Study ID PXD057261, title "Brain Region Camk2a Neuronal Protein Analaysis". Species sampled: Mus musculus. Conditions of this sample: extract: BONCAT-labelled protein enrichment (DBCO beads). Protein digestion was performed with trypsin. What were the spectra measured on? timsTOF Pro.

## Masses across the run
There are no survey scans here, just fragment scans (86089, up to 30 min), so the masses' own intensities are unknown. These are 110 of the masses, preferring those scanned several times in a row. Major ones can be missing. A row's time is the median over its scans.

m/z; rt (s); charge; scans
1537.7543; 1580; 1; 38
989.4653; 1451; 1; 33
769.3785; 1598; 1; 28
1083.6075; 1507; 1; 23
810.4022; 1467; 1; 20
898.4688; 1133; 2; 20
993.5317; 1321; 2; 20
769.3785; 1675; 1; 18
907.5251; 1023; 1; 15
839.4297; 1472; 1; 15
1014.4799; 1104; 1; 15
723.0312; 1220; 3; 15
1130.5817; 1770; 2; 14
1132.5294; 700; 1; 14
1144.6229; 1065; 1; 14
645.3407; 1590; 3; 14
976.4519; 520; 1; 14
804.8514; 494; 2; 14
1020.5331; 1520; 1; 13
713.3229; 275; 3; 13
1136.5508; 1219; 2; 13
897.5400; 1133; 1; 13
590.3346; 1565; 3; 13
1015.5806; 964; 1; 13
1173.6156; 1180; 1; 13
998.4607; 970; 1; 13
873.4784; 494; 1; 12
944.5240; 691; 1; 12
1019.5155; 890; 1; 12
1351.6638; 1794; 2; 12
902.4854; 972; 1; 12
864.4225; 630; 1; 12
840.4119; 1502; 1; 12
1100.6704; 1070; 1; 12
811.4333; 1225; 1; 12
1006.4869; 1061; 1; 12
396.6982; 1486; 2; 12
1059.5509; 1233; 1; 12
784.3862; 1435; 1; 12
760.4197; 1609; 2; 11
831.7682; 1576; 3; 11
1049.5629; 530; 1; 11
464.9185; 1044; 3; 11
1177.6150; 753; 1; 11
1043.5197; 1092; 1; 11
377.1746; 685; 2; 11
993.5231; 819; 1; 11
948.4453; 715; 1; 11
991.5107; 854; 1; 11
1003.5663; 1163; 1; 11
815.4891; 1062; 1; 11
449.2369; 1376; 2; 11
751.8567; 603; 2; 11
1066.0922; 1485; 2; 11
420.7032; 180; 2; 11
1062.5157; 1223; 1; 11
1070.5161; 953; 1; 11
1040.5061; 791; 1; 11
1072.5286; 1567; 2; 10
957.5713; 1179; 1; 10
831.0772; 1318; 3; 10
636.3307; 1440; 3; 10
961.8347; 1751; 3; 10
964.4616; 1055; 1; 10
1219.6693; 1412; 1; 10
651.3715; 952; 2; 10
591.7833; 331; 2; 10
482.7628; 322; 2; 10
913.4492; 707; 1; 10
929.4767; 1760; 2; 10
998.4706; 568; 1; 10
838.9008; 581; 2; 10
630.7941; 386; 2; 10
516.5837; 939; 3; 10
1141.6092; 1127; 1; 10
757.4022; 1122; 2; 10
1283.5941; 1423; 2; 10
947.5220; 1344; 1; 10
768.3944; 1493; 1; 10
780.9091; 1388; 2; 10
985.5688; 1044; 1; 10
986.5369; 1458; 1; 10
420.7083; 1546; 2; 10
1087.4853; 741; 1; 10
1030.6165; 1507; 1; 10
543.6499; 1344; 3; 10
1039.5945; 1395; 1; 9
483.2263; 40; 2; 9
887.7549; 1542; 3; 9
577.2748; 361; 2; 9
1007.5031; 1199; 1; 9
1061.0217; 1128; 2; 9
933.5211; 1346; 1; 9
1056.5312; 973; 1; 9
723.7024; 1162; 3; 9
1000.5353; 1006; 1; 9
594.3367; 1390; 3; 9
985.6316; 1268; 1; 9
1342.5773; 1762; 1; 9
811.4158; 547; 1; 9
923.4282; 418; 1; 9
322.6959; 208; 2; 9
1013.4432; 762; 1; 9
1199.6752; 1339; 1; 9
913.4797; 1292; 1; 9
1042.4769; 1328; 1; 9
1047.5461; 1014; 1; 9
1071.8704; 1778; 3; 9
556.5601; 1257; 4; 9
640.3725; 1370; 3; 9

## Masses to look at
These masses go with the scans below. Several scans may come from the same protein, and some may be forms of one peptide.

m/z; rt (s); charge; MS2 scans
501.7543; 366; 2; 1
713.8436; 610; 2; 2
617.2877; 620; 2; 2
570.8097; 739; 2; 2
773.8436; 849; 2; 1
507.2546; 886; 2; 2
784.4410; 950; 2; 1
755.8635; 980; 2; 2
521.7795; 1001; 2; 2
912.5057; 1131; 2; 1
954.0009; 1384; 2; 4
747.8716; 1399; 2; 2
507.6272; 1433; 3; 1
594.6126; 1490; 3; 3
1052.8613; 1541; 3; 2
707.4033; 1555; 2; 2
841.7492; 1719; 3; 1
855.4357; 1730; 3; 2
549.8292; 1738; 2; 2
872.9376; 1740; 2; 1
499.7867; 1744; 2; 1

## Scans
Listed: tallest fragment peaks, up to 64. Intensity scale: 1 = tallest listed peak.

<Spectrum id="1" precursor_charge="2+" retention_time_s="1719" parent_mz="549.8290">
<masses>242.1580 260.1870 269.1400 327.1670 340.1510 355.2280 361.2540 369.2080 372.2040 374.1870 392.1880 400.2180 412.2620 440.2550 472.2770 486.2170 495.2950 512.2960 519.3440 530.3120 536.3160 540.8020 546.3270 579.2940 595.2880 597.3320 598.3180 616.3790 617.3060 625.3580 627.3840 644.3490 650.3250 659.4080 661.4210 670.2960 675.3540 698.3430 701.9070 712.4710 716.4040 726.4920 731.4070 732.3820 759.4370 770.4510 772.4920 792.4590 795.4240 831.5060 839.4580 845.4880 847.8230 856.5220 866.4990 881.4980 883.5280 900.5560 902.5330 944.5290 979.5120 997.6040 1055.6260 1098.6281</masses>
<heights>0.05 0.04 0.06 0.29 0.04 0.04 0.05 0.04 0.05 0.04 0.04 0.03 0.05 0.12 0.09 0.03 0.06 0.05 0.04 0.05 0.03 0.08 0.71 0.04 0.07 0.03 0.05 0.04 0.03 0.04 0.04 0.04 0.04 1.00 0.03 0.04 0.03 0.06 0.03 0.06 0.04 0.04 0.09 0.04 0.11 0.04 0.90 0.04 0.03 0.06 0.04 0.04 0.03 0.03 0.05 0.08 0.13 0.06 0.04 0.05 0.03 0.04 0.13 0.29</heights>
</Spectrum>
Candidate: (fo)-GLQILGQTLK - highly likely
Peak identities: 327.1670 b3, 400.2180 int(LGQT), 440.2550 b4, 472.2770 y4-NH3, 536.3160 b5-NH3, 546.3270 y5, 659.4080 y6, 772.4920 y7, 839.4580 b8, 883.5280 y8-NH3, 900.5560 y8

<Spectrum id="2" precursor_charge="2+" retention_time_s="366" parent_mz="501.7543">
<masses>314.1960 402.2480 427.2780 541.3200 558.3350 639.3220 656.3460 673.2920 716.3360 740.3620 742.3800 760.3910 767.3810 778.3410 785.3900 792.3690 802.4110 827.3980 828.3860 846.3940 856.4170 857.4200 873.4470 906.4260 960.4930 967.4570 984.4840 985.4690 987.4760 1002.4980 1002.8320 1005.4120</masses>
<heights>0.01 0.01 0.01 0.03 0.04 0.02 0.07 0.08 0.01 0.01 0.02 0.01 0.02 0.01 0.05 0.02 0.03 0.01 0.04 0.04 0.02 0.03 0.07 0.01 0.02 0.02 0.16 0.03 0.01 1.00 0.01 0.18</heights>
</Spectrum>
Candidate: unidentified

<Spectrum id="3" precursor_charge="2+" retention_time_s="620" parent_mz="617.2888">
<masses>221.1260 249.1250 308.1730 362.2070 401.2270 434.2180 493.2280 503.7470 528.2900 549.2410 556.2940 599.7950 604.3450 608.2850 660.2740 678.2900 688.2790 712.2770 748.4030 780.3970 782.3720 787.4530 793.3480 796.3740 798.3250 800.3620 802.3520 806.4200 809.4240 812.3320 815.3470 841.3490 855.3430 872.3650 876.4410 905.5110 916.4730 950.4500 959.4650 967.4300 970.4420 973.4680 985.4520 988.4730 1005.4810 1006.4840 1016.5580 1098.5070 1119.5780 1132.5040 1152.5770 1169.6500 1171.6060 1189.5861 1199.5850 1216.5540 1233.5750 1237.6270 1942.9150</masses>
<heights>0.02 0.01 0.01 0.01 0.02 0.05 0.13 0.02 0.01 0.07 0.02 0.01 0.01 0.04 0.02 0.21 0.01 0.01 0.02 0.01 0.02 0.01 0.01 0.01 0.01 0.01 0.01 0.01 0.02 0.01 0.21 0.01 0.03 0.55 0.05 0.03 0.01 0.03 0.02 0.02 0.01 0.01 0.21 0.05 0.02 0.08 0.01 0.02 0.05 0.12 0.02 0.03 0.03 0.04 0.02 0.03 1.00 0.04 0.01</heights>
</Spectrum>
Candidate: TFLGHEDC(cam)VR - almost certain
Peak identities: 221.1260 a2, 249.1250 b2, 308.1730 int(LGH), 362.2070 b3, 434.2180 y3, 493.2280 y8(2+), 528.2900 a5, 549.2410 y4, 556.2940 b5, 608.2850 precursor-H2O(2+), 660.2740 y5-H2O, 678.2900 y5, 798.3250 y6-NH3, 800.3620 b7, 815.3470 y6, 855.3430 y7-NH3, 872.3650 y7, 967.4300 y8-H2O, 985.4520 y8, 1132.5040 y9, 1233.5750 precursor

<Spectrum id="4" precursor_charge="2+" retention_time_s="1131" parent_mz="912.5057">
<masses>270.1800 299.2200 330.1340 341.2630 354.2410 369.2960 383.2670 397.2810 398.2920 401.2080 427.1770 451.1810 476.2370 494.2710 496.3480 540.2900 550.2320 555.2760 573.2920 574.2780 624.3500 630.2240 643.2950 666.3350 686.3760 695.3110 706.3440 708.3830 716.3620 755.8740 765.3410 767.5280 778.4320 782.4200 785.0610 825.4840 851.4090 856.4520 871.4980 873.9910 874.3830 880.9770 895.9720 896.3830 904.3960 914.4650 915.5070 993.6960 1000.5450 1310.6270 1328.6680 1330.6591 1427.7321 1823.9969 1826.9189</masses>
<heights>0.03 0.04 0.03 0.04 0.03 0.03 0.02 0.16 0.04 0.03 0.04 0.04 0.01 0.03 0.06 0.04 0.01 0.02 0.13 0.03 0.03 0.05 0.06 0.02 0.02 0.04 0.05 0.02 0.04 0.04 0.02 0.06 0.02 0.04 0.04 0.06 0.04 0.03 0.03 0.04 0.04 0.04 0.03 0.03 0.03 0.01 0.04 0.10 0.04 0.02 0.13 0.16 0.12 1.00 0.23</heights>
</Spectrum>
Candidate: ALIVVPC(cam)AEGKIPEEAK - highly likely
Peak identities: 330.1340 int(EEA), 397.2810 b4, 476.2370 y4, 496.3480 b5, 555.2760 y5-H2O, 573.2920 y5, 643.2950 int(PC(cam)AEGK), 686.3760 y6, 871.4980 y8, 1000.5450 y9, 1310.6270 y12-H2O, 1328.6680 y12, 1427.7321 y13, 1823.9969 precursor

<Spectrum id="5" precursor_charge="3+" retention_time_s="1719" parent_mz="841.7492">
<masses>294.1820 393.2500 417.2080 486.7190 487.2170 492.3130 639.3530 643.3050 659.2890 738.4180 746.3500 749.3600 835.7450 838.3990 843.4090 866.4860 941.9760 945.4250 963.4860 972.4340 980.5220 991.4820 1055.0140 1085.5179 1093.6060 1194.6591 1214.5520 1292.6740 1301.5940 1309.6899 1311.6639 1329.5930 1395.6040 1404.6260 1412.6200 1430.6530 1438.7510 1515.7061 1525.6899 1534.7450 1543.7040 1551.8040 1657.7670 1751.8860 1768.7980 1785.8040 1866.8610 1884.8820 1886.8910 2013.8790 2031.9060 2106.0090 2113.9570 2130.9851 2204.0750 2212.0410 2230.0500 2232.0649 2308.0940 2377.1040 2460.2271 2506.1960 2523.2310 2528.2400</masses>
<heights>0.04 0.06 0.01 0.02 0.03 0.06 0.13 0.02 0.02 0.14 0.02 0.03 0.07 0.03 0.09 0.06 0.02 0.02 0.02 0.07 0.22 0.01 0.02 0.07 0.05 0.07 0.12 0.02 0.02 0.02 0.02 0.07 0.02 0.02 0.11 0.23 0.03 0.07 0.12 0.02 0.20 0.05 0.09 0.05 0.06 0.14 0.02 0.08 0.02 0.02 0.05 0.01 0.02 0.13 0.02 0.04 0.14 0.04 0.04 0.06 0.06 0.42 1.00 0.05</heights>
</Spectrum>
Candidate: SSKNPEEAELEDTLNQVM(ox)VVFK - almost certain
Peak identities: 294.1820 y2, 393.2500 y3, 417.2080 b4, 486.7190 b9(2+), 492.3130 y4, 639.3530 y5, 643.3050 b6, 738.4180 y6, 835.7450 precursor-H2O(3+), 866.4860 y7, 963.4860 y8-NH3, 972.4340 b9, 980.5220 y8, 1085.5179 b10, 1093.6060 y9, 1194.6591 y10, 1214.5520 b11, 1292.6740 y11-NH3, 1309.6899 y11, 1329.5930 b12, 1412.6200 b13-H2O, 1430.6530 b13, 1438.7510 y12, 1525.6899 b14-H2O, 1543.7040 b14, 1551.8040 y13, 1657.7670 b15, 1751.8860 y15, 1768.7980 b16-NH3, 1785.8040 b16, 1866.8610 b17-H2O, 1884.8820 b17, 2013.8790 b18-H2O, 2031.9060 b18, 2113.9570 b19-NH3, 2130.9851 b19, 2204.0750 y19-NH3, 2212.0410 b20-H2O, 2230.0500 b20, 2377.1040 b21, 2523.2310 precursor

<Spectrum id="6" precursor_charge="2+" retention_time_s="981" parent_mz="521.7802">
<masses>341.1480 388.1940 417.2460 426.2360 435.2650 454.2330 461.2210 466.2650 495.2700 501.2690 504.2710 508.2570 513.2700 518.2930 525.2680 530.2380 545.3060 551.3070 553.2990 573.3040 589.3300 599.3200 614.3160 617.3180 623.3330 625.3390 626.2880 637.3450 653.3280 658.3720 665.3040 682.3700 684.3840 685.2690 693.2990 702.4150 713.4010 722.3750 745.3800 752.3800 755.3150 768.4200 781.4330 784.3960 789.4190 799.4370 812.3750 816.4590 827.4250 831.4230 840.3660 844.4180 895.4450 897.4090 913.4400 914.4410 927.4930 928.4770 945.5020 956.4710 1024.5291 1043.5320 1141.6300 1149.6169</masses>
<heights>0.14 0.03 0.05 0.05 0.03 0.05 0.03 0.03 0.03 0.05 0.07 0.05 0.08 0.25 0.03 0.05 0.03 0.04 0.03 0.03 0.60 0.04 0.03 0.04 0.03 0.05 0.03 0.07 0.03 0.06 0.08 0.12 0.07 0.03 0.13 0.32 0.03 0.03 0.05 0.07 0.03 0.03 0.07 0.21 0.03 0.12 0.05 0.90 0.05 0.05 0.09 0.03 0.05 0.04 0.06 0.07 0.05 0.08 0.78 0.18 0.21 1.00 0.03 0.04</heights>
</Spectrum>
Candidate: not identified

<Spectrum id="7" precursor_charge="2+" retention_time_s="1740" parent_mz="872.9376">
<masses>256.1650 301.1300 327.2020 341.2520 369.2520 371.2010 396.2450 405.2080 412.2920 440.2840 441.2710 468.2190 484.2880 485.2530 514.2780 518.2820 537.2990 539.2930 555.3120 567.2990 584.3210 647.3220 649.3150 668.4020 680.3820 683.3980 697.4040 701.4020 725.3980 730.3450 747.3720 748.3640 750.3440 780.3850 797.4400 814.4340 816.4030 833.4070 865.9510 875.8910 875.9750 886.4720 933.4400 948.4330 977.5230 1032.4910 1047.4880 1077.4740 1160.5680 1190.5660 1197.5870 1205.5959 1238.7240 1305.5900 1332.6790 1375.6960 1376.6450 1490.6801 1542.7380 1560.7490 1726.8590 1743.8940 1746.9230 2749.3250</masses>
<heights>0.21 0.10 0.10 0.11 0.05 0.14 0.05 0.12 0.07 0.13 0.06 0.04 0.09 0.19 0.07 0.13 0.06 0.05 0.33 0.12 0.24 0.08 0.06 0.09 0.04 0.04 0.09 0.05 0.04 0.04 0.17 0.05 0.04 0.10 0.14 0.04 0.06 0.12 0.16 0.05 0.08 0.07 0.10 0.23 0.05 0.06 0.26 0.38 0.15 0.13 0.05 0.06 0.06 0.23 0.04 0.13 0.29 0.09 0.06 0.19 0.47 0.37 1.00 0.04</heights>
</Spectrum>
Candidate: LAALADLEDWEELEK - almost certain
Peak identities: 256.1650 b3, 327.2020 int(AALA), 369.2520 b4, 412.2920 a5, 440.2840 b5, 518.2820 y4, 537.2990 b6-H2O, 555.3120 b6, 647.3220 y5, 668.4020 b7, 797.4400 b8, 816.4030 y14(2+), 833.4070 y6, 948.4330 y7, 1077.4740 y8, 1190.5660 y9, 1305.5900 y10, 1376.6450 y11, 1542.7380 y13-H2O, 1560.7490 y13
Apparently also in the isolation window: AIWNVINWENVTER, charge 2, m/z 872.45; its peaks: 405.2080 y3, 485.2530 b4, 584.3210 b5, 697.4040 b6, 933.4400 y7, 1047.4880 y8, 1160.5680 y9

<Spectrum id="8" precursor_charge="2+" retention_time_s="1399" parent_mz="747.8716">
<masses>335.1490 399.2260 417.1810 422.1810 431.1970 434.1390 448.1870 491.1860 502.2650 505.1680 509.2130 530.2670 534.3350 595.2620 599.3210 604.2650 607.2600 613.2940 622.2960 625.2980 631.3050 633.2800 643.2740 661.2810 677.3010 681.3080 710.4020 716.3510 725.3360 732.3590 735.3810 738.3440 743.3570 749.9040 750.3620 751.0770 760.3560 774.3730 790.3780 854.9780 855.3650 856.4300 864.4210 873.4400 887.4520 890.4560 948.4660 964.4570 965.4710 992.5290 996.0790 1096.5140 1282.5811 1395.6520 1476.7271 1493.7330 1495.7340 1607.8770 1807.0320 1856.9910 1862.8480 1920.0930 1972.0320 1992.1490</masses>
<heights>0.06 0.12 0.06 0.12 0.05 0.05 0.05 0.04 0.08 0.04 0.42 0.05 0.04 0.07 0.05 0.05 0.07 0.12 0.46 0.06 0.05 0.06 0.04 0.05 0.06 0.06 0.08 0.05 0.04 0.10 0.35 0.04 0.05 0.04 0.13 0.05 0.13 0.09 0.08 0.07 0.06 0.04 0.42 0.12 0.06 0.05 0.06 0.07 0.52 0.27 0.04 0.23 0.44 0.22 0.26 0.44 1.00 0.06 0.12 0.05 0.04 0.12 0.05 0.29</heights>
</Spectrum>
Candidate: VLGEMTELLSSC(cam)R - almost certain
Peak identities: 335.1490 y2, 399.2260 b4, 422.1810 y3, 431.1970 int(LGEM), 448.1870 int(LSSC(cam)), 502.2650 a5, 509.2130 y4, 530.2670 b5, 604.2650 y10-H2O(2+), 613.2940 b6-H2O, 622.2960 y5, 631.3050 b6, 633.2800 y11-NH3(2+), 732.3590 a7, 735.3810 y6, 760.3560 b7, 864.4210 y7, 873.4400 b8, 965.4710 y8, 1096.5140 y9, 1282.5811 y11, 1395.6520 y12

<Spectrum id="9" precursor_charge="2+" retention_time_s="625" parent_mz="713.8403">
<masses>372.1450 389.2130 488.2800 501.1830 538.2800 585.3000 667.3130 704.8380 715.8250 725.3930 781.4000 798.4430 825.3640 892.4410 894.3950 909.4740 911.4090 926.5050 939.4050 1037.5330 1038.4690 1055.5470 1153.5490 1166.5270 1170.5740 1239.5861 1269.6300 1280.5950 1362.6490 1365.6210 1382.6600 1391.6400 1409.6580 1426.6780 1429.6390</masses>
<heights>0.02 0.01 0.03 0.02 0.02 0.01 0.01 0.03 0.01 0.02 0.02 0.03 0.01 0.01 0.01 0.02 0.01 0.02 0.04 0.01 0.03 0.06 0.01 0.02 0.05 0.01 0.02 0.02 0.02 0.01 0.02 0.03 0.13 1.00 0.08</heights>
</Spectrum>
Candidate: no confident match

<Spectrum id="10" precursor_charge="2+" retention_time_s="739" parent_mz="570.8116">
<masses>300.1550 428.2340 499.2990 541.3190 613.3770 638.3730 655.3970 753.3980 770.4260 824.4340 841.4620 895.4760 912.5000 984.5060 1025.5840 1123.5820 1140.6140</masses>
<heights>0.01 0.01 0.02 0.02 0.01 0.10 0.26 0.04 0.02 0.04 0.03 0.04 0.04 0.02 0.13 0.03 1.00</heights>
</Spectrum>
Candidate: DLAADPLNRR - almost certain
Peak identities: 300.1550 b3, 428.2340 y3-NH3, 541.3190 y4-NH3, 638.3730 y5-NH3, 655.3970 y5, 753.3980 y6-NH3, 770.4260 y6, 824.4340 y7-NH3, 841.4620 y7, 895.4760 y8-NH3, 912.5000 y8, 1025.5840 y9, 1140.6140 precursor

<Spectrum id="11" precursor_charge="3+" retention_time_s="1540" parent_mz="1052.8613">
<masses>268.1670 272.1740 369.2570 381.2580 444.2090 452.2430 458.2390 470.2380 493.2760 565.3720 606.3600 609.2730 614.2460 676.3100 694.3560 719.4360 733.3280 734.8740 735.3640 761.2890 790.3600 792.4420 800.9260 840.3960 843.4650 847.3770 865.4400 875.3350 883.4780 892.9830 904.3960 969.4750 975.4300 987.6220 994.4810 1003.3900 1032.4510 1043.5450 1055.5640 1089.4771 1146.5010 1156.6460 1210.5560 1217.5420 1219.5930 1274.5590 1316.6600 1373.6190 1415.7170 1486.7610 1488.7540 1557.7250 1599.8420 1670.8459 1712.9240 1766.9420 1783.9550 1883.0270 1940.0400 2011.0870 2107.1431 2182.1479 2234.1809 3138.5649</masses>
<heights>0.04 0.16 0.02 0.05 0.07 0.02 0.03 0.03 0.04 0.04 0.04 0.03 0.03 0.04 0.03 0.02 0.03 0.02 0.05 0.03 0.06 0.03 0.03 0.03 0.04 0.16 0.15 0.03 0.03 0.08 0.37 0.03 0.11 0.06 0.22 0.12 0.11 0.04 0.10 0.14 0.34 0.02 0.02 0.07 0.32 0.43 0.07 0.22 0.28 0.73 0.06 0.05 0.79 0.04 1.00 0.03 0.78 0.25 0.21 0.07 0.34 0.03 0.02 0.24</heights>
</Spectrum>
Candidate: (ac)-ASDKPGPGLEPQPVALLAVGAGGGAGGGGAM(ox)GEPR - almost certain
Peak identities: 268.1670 int(PGL), 272.1740 y2, 444.2090 b4, 458.2390 y4, 493.2760 int(PQPVA), 565.3720 int(PVALLA), 606.3600 int(PQPVAL), 609.2730 y15(2+), 676.3100 y6, 733.3280 y7, 734.8740 b15-H2O(2+), 735.3640 b15-NH3(2+), 790.3600 y8, 840.3960 y10-CH4SO, 847.3770 y9, 865.4400 b9, 883.4780 b18-H2O(2+), 904.3960 y10, 975.4300 y11, 994.4810 b10, 1032.4510 y12, 1089.4771 y13, 1146.5010 y14, 1210.5560 y16-CH4SO, 1217.5420 y15, 1219.5930 b12, 1274.5590 y16, 1316.6600 b13, 1373.6190 y17, 1415.7170 b14, 1486.7610 b15, 1557.7250 y19, 1599.8420 b16, 1670.8459 y20, 1712.9240 b17, 1766.9420 b18-NH3, 1783.9550 b18, 1883.0270 b19, 1940.0400 b20, 2011.0870 b21, 2107.1431 b23-H2O, 2182.1479 b24

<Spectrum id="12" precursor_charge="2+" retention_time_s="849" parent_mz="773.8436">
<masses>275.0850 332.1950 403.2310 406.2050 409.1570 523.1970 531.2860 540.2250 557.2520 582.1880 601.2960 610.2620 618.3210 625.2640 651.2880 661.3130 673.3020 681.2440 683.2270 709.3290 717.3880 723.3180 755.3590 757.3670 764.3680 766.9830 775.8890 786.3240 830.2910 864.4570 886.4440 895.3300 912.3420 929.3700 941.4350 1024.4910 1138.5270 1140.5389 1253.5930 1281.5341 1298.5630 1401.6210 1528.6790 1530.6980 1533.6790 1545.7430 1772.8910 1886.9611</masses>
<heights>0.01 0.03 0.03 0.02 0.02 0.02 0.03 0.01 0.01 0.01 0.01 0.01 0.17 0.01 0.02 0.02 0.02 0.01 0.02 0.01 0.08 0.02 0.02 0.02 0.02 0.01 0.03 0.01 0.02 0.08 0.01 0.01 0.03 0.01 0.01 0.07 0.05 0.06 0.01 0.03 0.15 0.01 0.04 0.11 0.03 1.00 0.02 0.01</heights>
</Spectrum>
Candidate: TFC(cam)NC(cam)FVSQAGQK - almost certain
Peak identities: 332.1950 y3, 403.2310 y4, 409.1570 b3, 523.1970 b4, 531.2860 y5, 601.2960 y6-NH3, 618.3210 y6, 683.2270 b5, 717.3880 y7, 723.3180 y12(2+), 830.2910 b6, 864.4570 y8, 912.3420 b7-NH3, 929.3700 b7, 1024.4910 y9, 1138.5270 y10, 1281.5341 y11-NH3, 1298.5630 y11

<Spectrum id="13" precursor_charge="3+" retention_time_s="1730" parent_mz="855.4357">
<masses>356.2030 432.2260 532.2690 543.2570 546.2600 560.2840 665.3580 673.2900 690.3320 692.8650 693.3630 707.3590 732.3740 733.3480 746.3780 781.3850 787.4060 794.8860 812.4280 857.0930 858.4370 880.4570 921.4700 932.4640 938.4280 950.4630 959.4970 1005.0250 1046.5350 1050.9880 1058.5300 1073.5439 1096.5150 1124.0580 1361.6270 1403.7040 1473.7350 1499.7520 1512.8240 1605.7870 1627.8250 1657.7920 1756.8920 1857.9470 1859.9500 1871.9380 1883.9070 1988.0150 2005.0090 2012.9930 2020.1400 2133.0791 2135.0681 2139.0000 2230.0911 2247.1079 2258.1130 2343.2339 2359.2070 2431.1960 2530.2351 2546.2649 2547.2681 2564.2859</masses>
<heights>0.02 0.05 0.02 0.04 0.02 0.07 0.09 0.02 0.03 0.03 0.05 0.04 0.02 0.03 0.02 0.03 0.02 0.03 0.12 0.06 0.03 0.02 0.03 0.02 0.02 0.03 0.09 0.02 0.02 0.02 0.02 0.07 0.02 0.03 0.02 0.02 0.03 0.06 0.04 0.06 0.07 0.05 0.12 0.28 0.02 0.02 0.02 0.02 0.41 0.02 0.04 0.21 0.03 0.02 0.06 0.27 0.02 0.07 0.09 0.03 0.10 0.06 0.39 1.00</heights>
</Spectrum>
Candidate: GFLNQFTEDKPTLNFFYQQVK - almost certain
Peak identities: 432.2260 b4, 543.2570 b5-NH3, 560.2840 b5, 665.3580 y5, 690.3320 b6-NH3, 692.8650 y11(2+), 693.3630 y11(2+) M+1, 707.3590 b6, 746.3780 b13(2+), 787.4060 y19(3+), 794.8860 b14-NH3(2+), 812.4280 y6, 950.4630 b16(2+), 959.4970 y7, 1058.5300 y17-NH3(2+), 1073.5439 y8, 1124.0580 y18(2+), 1361.6270 b12-NH3, 1473.7350 b13-H2O, 1512.8240 y12, 1605.7870 b14, 1627.8250 y13, 1756.8920 y14, 1857.9470 y15, 1988.0150 y16-NH3, 2005.0090 y16, 2133.0791 y17, 2230.0911 y18-NH3, 2247.1079 y18, 2564.2859 precursor

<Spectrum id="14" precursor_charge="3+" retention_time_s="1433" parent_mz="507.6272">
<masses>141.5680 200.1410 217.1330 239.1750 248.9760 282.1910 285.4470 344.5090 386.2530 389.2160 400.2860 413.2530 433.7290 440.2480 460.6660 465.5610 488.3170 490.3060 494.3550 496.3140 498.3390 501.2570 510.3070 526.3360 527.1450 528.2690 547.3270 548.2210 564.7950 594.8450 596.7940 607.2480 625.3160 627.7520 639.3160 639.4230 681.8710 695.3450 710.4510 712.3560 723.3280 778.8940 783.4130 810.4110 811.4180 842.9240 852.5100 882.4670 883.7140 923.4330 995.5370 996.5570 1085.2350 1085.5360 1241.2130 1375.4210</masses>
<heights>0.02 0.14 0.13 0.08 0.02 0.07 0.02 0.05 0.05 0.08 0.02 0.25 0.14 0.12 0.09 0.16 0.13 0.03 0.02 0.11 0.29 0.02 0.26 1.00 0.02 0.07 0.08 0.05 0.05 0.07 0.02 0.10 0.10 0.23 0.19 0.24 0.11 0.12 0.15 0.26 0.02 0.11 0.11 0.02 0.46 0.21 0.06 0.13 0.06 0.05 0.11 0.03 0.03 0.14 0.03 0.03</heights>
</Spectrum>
Candidate: KGNIILAVSDYISK - highly likely
Peak identities: 413.2530 b4, 498.3390 a5, 526.3360 b5, 625.3160 y5, 639.4230 b6, 710.4510 b7, 712.3560 y6, 811.4180 y7, 882.4670 y8, 995.5370 y9

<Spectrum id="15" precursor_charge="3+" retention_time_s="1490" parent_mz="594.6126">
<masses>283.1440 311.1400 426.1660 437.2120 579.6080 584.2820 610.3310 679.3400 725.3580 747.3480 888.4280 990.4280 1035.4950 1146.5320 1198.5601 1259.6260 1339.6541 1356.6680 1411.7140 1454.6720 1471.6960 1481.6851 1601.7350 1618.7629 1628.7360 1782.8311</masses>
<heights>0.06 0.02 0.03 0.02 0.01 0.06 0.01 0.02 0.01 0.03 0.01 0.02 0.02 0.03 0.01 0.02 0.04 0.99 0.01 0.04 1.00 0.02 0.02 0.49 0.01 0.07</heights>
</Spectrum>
Candidate: YFDPLRNEYFFDR - almost certain
Peak identities: 283.1440 a2, 311.1400 b2, 426.1660 b3, 437.2120 y3, 584.2820 y4, 610.3310 int(PLRNE), 747.3480 y5, 888.4280 b7-H2O, 990.4280 y7, 1035.4950 b8, 1146.5320 y8, 1198.5601 b9, 1259.6260 y9, 1339.6541 y10-NH3, 1356.6680 y10, 1454.6720 y11-NH3, 1471.6960 y11, 1601.7350 y12-NH3, 1618.7629 y12

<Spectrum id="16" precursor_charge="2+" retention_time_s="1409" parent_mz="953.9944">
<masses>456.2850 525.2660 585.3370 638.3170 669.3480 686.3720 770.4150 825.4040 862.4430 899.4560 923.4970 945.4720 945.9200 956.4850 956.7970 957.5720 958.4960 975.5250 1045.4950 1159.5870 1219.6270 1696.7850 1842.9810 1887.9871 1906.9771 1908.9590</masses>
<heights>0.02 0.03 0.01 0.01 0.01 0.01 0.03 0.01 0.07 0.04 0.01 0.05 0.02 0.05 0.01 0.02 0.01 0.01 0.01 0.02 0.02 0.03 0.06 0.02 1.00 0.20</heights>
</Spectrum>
Candidate: no confident match

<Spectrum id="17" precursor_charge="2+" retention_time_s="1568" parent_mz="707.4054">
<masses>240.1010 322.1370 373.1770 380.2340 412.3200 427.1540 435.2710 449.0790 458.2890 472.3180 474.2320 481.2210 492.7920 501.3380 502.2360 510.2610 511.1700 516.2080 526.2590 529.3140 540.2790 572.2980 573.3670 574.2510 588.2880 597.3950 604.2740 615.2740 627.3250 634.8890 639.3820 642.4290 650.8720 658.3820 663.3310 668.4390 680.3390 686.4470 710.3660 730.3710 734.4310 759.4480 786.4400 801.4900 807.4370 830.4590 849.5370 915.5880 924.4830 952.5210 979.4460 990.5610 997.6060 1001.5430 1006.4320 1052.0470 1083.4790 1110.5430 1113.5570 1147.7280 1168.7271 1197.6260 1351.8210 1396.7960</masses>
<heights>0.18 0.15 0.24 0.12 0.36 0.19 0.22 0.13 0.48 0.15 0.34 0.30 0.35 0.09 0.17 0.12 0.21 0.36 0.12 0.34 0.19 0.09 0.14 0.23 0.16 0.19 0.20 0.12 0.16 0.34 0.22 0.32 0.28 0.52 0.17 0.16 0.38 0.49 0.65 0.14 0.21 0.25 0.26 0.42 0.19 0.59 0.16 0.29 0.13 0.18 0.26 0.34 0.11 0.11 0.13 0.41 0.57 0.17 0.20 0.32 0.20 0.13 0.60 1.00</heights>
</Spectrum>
Candidate: TPSSQNLLTLLAR - highly likely
Peak identities: 373.1770 b4, 472.3180 y4, 573.3670 y5, 615.2740 b6, 668.4390 y6-H2O, 686.4470 y6, 924.4830 b9-H2O

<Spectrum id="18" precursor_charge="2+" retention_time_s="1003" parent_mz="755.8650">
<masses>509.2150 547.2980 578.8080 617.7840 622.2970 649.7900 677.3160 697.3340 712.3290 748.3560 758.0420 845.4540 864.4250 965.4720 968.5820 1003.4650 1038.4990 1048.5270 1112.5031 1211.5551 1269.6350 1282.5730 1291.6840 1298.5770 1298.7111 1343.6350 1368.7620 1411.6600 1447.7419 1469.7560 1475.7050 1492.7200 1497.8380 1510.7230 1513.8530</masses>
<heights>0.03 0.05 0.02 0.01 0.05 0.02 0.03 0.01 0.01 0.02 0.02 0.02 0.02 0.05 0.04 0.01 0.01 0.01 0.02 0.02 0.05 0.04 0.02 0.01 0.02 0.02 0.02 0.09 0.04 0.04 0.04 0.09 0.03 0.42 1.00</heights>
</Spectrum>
Relative to scan 8, the neutral mass is about 15.99 Da heavier. Recurring here: scan 8's y4, y5, y7 and y8. Shifted by that mass: scan 8's y9 to 1112.5031, y11 to 1298.5770, y12 to 1411.6600.
Candidate: VLGEM(ox)TELLSSC(cam)R - highly likely
Peak identities: 509.2150 y4, 622.2970 y5, 649.7900 y11(2+), 697.3340 y12-H2O(2+), 864.4250 y7, 965.4720 y8, 1112.5031 y9, 1298.5770 y11, 1411.6600 y12, 1510.7230 precursor

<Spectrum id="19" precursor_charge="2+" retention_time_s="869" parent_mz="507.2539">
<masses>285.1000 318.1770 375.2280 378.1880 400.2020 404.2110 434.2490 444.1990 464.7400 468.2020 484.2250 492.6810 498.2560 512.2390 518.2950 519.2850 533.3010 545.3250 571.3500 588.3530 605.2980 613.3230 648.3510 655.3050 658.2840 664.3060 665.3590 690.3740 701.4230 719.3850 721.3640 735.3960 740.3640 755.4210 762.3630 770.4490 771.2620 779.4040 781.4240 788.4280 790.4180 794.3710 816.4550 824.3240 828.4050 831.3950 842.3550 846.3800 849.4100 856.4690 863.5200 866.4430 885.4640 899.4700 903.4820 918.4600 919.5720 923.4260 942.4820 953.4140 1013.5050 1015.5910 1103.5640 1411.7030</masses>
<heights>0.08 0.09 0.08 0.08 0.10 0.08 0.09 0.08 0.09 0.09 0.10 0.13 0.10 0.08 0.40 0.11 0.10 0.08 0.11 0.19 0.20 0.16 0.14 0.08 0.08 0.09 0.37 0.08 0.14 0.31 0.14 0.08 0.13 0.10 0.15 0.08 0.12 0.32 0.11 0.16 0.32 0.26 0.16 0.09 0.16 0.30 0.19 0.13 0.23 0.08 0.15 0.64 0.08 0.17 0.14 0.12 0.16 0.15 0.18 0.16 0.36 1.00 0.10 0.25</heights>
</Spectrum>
Candidate: FSNFSINGK - almost certain
Peak identities: 318.1770 y3, 498.2560 precursor-H2O(2+), 518.2950 y5, 665.3590 y6, 762.3630 y7-NH3, 779.4040 y7, 849.4100 y8-NH3, 866.4430 y8, 1013.5050 precursor

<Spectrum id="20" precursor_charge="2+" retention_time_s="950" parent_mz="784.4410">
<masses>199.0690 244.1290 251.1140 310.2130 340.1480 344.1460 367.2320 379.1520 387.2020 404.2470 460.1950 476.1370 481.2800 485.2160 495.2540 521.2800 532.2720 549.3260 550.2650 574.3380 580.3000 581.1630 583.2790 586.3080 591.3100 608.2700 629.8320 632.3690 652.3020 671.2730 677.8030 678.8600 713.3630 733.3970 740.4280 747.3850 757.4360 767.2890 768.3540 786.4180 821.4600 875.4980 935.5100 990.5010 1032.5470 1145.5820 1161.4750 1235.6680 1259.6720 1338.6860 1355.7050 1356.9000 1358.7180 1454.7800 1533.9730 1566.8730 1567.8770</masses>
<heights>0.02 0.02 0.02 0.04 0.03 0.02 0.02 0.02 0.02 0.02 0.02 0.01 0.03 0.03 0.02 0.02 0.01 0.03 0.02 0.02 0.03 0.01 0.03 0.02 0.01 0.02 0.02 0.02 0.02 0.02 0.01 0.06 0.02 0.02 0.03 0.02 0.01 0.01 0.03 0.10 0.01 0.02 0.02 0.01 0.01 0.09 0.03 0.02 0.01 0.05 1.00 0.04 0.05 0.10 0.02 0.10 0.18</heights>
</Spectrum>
Candidate: LVPLGVNQDLDKEK - almost certain
Peak identities: 244.1290 int(DK), 310.2130 b3, 344.1460 int(DLD), 367.2320 int(VPLG), 404.2470 y3, 495.2540 y8(2+), 629.8320 y11(2+), 632.3690 y5, 747.3850 y6, 1145.5820 y10, 1338.6860 y12-NH3, 1355.7050 y12, 1454.7800 y13

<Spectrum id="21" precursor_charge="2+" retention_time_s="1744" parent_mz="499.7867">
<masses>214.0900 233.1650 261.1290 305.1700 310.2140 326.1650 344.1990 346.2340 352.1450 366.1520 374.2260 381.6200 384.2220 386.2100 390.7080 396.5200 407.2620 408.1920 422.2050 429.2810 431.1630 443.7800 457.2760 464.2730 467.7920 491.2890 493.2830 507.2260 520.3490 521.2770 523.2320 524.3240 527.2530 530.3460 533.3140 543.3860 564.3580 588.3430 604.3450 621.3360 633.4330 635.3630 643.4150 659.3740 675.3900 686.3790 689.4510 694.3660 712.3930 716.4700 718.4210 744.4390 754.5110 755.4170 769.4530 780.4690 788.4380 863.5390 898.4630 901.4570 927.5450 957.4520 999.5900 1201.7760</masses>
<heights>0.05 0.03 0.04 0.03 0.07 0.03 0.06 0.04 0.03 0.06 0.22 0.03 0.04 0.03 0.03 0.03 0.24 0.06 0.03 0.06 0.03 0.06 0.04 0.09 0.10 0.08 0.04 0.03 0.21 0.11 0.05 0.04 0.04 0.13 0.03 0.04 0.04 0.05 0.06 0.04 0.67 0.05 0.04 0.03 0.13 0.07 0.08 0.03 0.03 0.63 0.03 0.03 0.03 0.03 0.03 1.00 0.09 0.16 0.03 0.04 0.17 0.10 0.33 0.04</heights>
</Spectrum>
Candidate: AFM(ox)LLFLK - highly likely
Peak identities: 366.1520 b3, 407.2620 y3, 408.1920 int(FM(ox)L), 464.2730 y7(2+), 467.7920 precursor-CH4SO(2+), 520.3490 y4, 521.2770 int(FM(ox)LL), 633.4330 y5, 675.3900 b6-CH4SO, 716.4700 y6-CH4SO, 780.4690 y6, 863.5390 y7-CH4SO, 927.5450 y7

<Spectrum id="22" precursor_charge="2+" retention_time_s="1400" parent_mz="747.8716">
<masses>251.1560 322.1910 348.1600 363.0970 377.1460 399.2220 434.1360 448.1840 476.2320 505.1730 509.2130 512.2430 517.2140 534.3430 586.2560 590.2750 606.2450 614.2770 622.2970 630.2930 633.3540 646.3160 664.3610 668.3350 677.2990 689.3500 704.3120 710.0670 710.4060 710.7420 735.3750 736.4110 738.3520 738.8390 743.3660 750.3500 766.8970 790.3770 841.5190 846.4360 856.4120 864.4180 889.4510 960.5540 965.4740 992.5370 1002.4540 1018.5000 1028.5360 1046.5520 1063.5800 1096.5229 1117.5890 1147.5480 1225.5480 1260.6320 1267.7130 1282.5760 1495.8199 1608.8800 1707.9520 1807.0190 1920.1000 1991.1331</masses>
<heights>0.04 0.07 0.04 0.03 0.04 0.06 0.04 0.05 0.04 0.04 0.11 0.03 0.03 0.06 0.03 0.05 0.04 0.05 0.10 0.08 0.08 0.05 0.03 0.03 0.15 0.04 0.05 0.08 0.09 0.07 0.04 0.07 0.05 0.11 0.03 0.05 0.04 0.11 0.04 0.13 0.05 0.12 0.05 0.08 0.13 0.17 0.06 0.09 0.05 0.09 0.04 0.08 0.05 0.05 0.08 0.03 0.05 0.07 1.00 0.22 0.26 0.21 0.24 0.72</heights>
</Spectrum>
The same precursor as scan 8 and at about the same time. Recurring here: that scan's b4, y4, y5, y6, y7, y8, y9 and y11.
Candidate: VLGEMTELLSSC(cam)R - highly likely
Peak identities: 399.2220 b4, 509.2130 y4, 622.2970 y5, 735.3750 y6, 864.4180 y7, 965.4740 y8, 1096.5229 y9, 1225.5480 y10, 1282.5760 y11

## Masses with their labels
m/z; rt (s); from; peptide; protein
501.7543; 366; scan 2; not assigned; -
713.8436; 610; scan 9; not assigned; -
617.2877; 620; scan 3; TFLGHEDC(cam)VR; Plaa
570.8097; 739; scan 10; DLAADPLNRR; Armc1
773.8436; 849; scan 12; TFC(cam)NC(cam)FVSQAGQK; Plaa
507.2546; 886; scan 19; FSNFSINGK; Nbea
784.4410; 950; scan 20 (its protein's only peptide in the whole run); LVPLGVNQDLDKEK; Brpf1 (rests on one peptide)
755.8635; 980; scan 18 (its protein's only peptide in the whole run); VLGEM(ox)TELLSSC(cam)R; Rasgrp1 (rests on one peptide)
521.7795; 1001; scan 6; not assigned; -
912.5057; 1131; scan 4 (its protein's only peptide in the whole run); ALIVVPC(cam)AEGKIPEEAK; Srek1 (rests on one peptide)
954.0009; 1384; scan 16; not assigned; -
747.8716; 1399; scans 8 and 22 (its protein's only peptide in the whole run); VLGEMTELLSSC(cam)R; Rasgrp1 (rests on one peptide)
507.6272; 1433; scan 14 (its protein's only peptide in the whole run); KGNIILAVSDYISK; Fam120b (rests on one peptide)
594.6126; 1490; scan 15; YFDPLRNEYFFDR; Kcna2 (or a close relative)
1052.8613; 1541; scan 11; (ac)-ASDKPGPGLEPQPVALLAVGAGGGAGGGGAM(ox)GEPR; Nbea
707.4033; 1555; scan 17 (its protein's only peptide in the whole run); TPSSQNLLTLLAR; Ulk1 (rests on one peptide)
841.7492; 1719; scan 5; SSKNPEEAELEDTLNQVM(ox)VVFK; Cul1
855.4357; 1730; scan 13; GFLNQFTEDKPTLNFFYQQVK; Ptk2
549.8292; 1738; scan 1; (fo)-GLQILGQTLK; Kcna2 (or a close relative)
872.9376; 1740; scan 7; LAALADLEDWEELEK; Vps16
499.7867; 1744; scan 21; AFM(ox)LLFLK; Nbea

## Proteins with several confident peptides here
- Scans 1 and 15: 2 peptides of Potassium voltage-gated channel subfamily A member 2 (Kcna2, P63141). These scans cover residues 68-80 and 313-322 of its 499 residues. Each could also come from a close relative.
- Scans 3 and 12: 2 peptides of Phospholipase A-2-activating protein (Plaa, P27612). These scans cover residues 186-195 and 661-673 of its 794 residues.
- Scans 11, 19 and 21: 3 peptides of Neurobeachin (Nbea, Q9EPN1). These scans cover residues 2-36, 672-679 and 2836-2844 of its 2936 residues.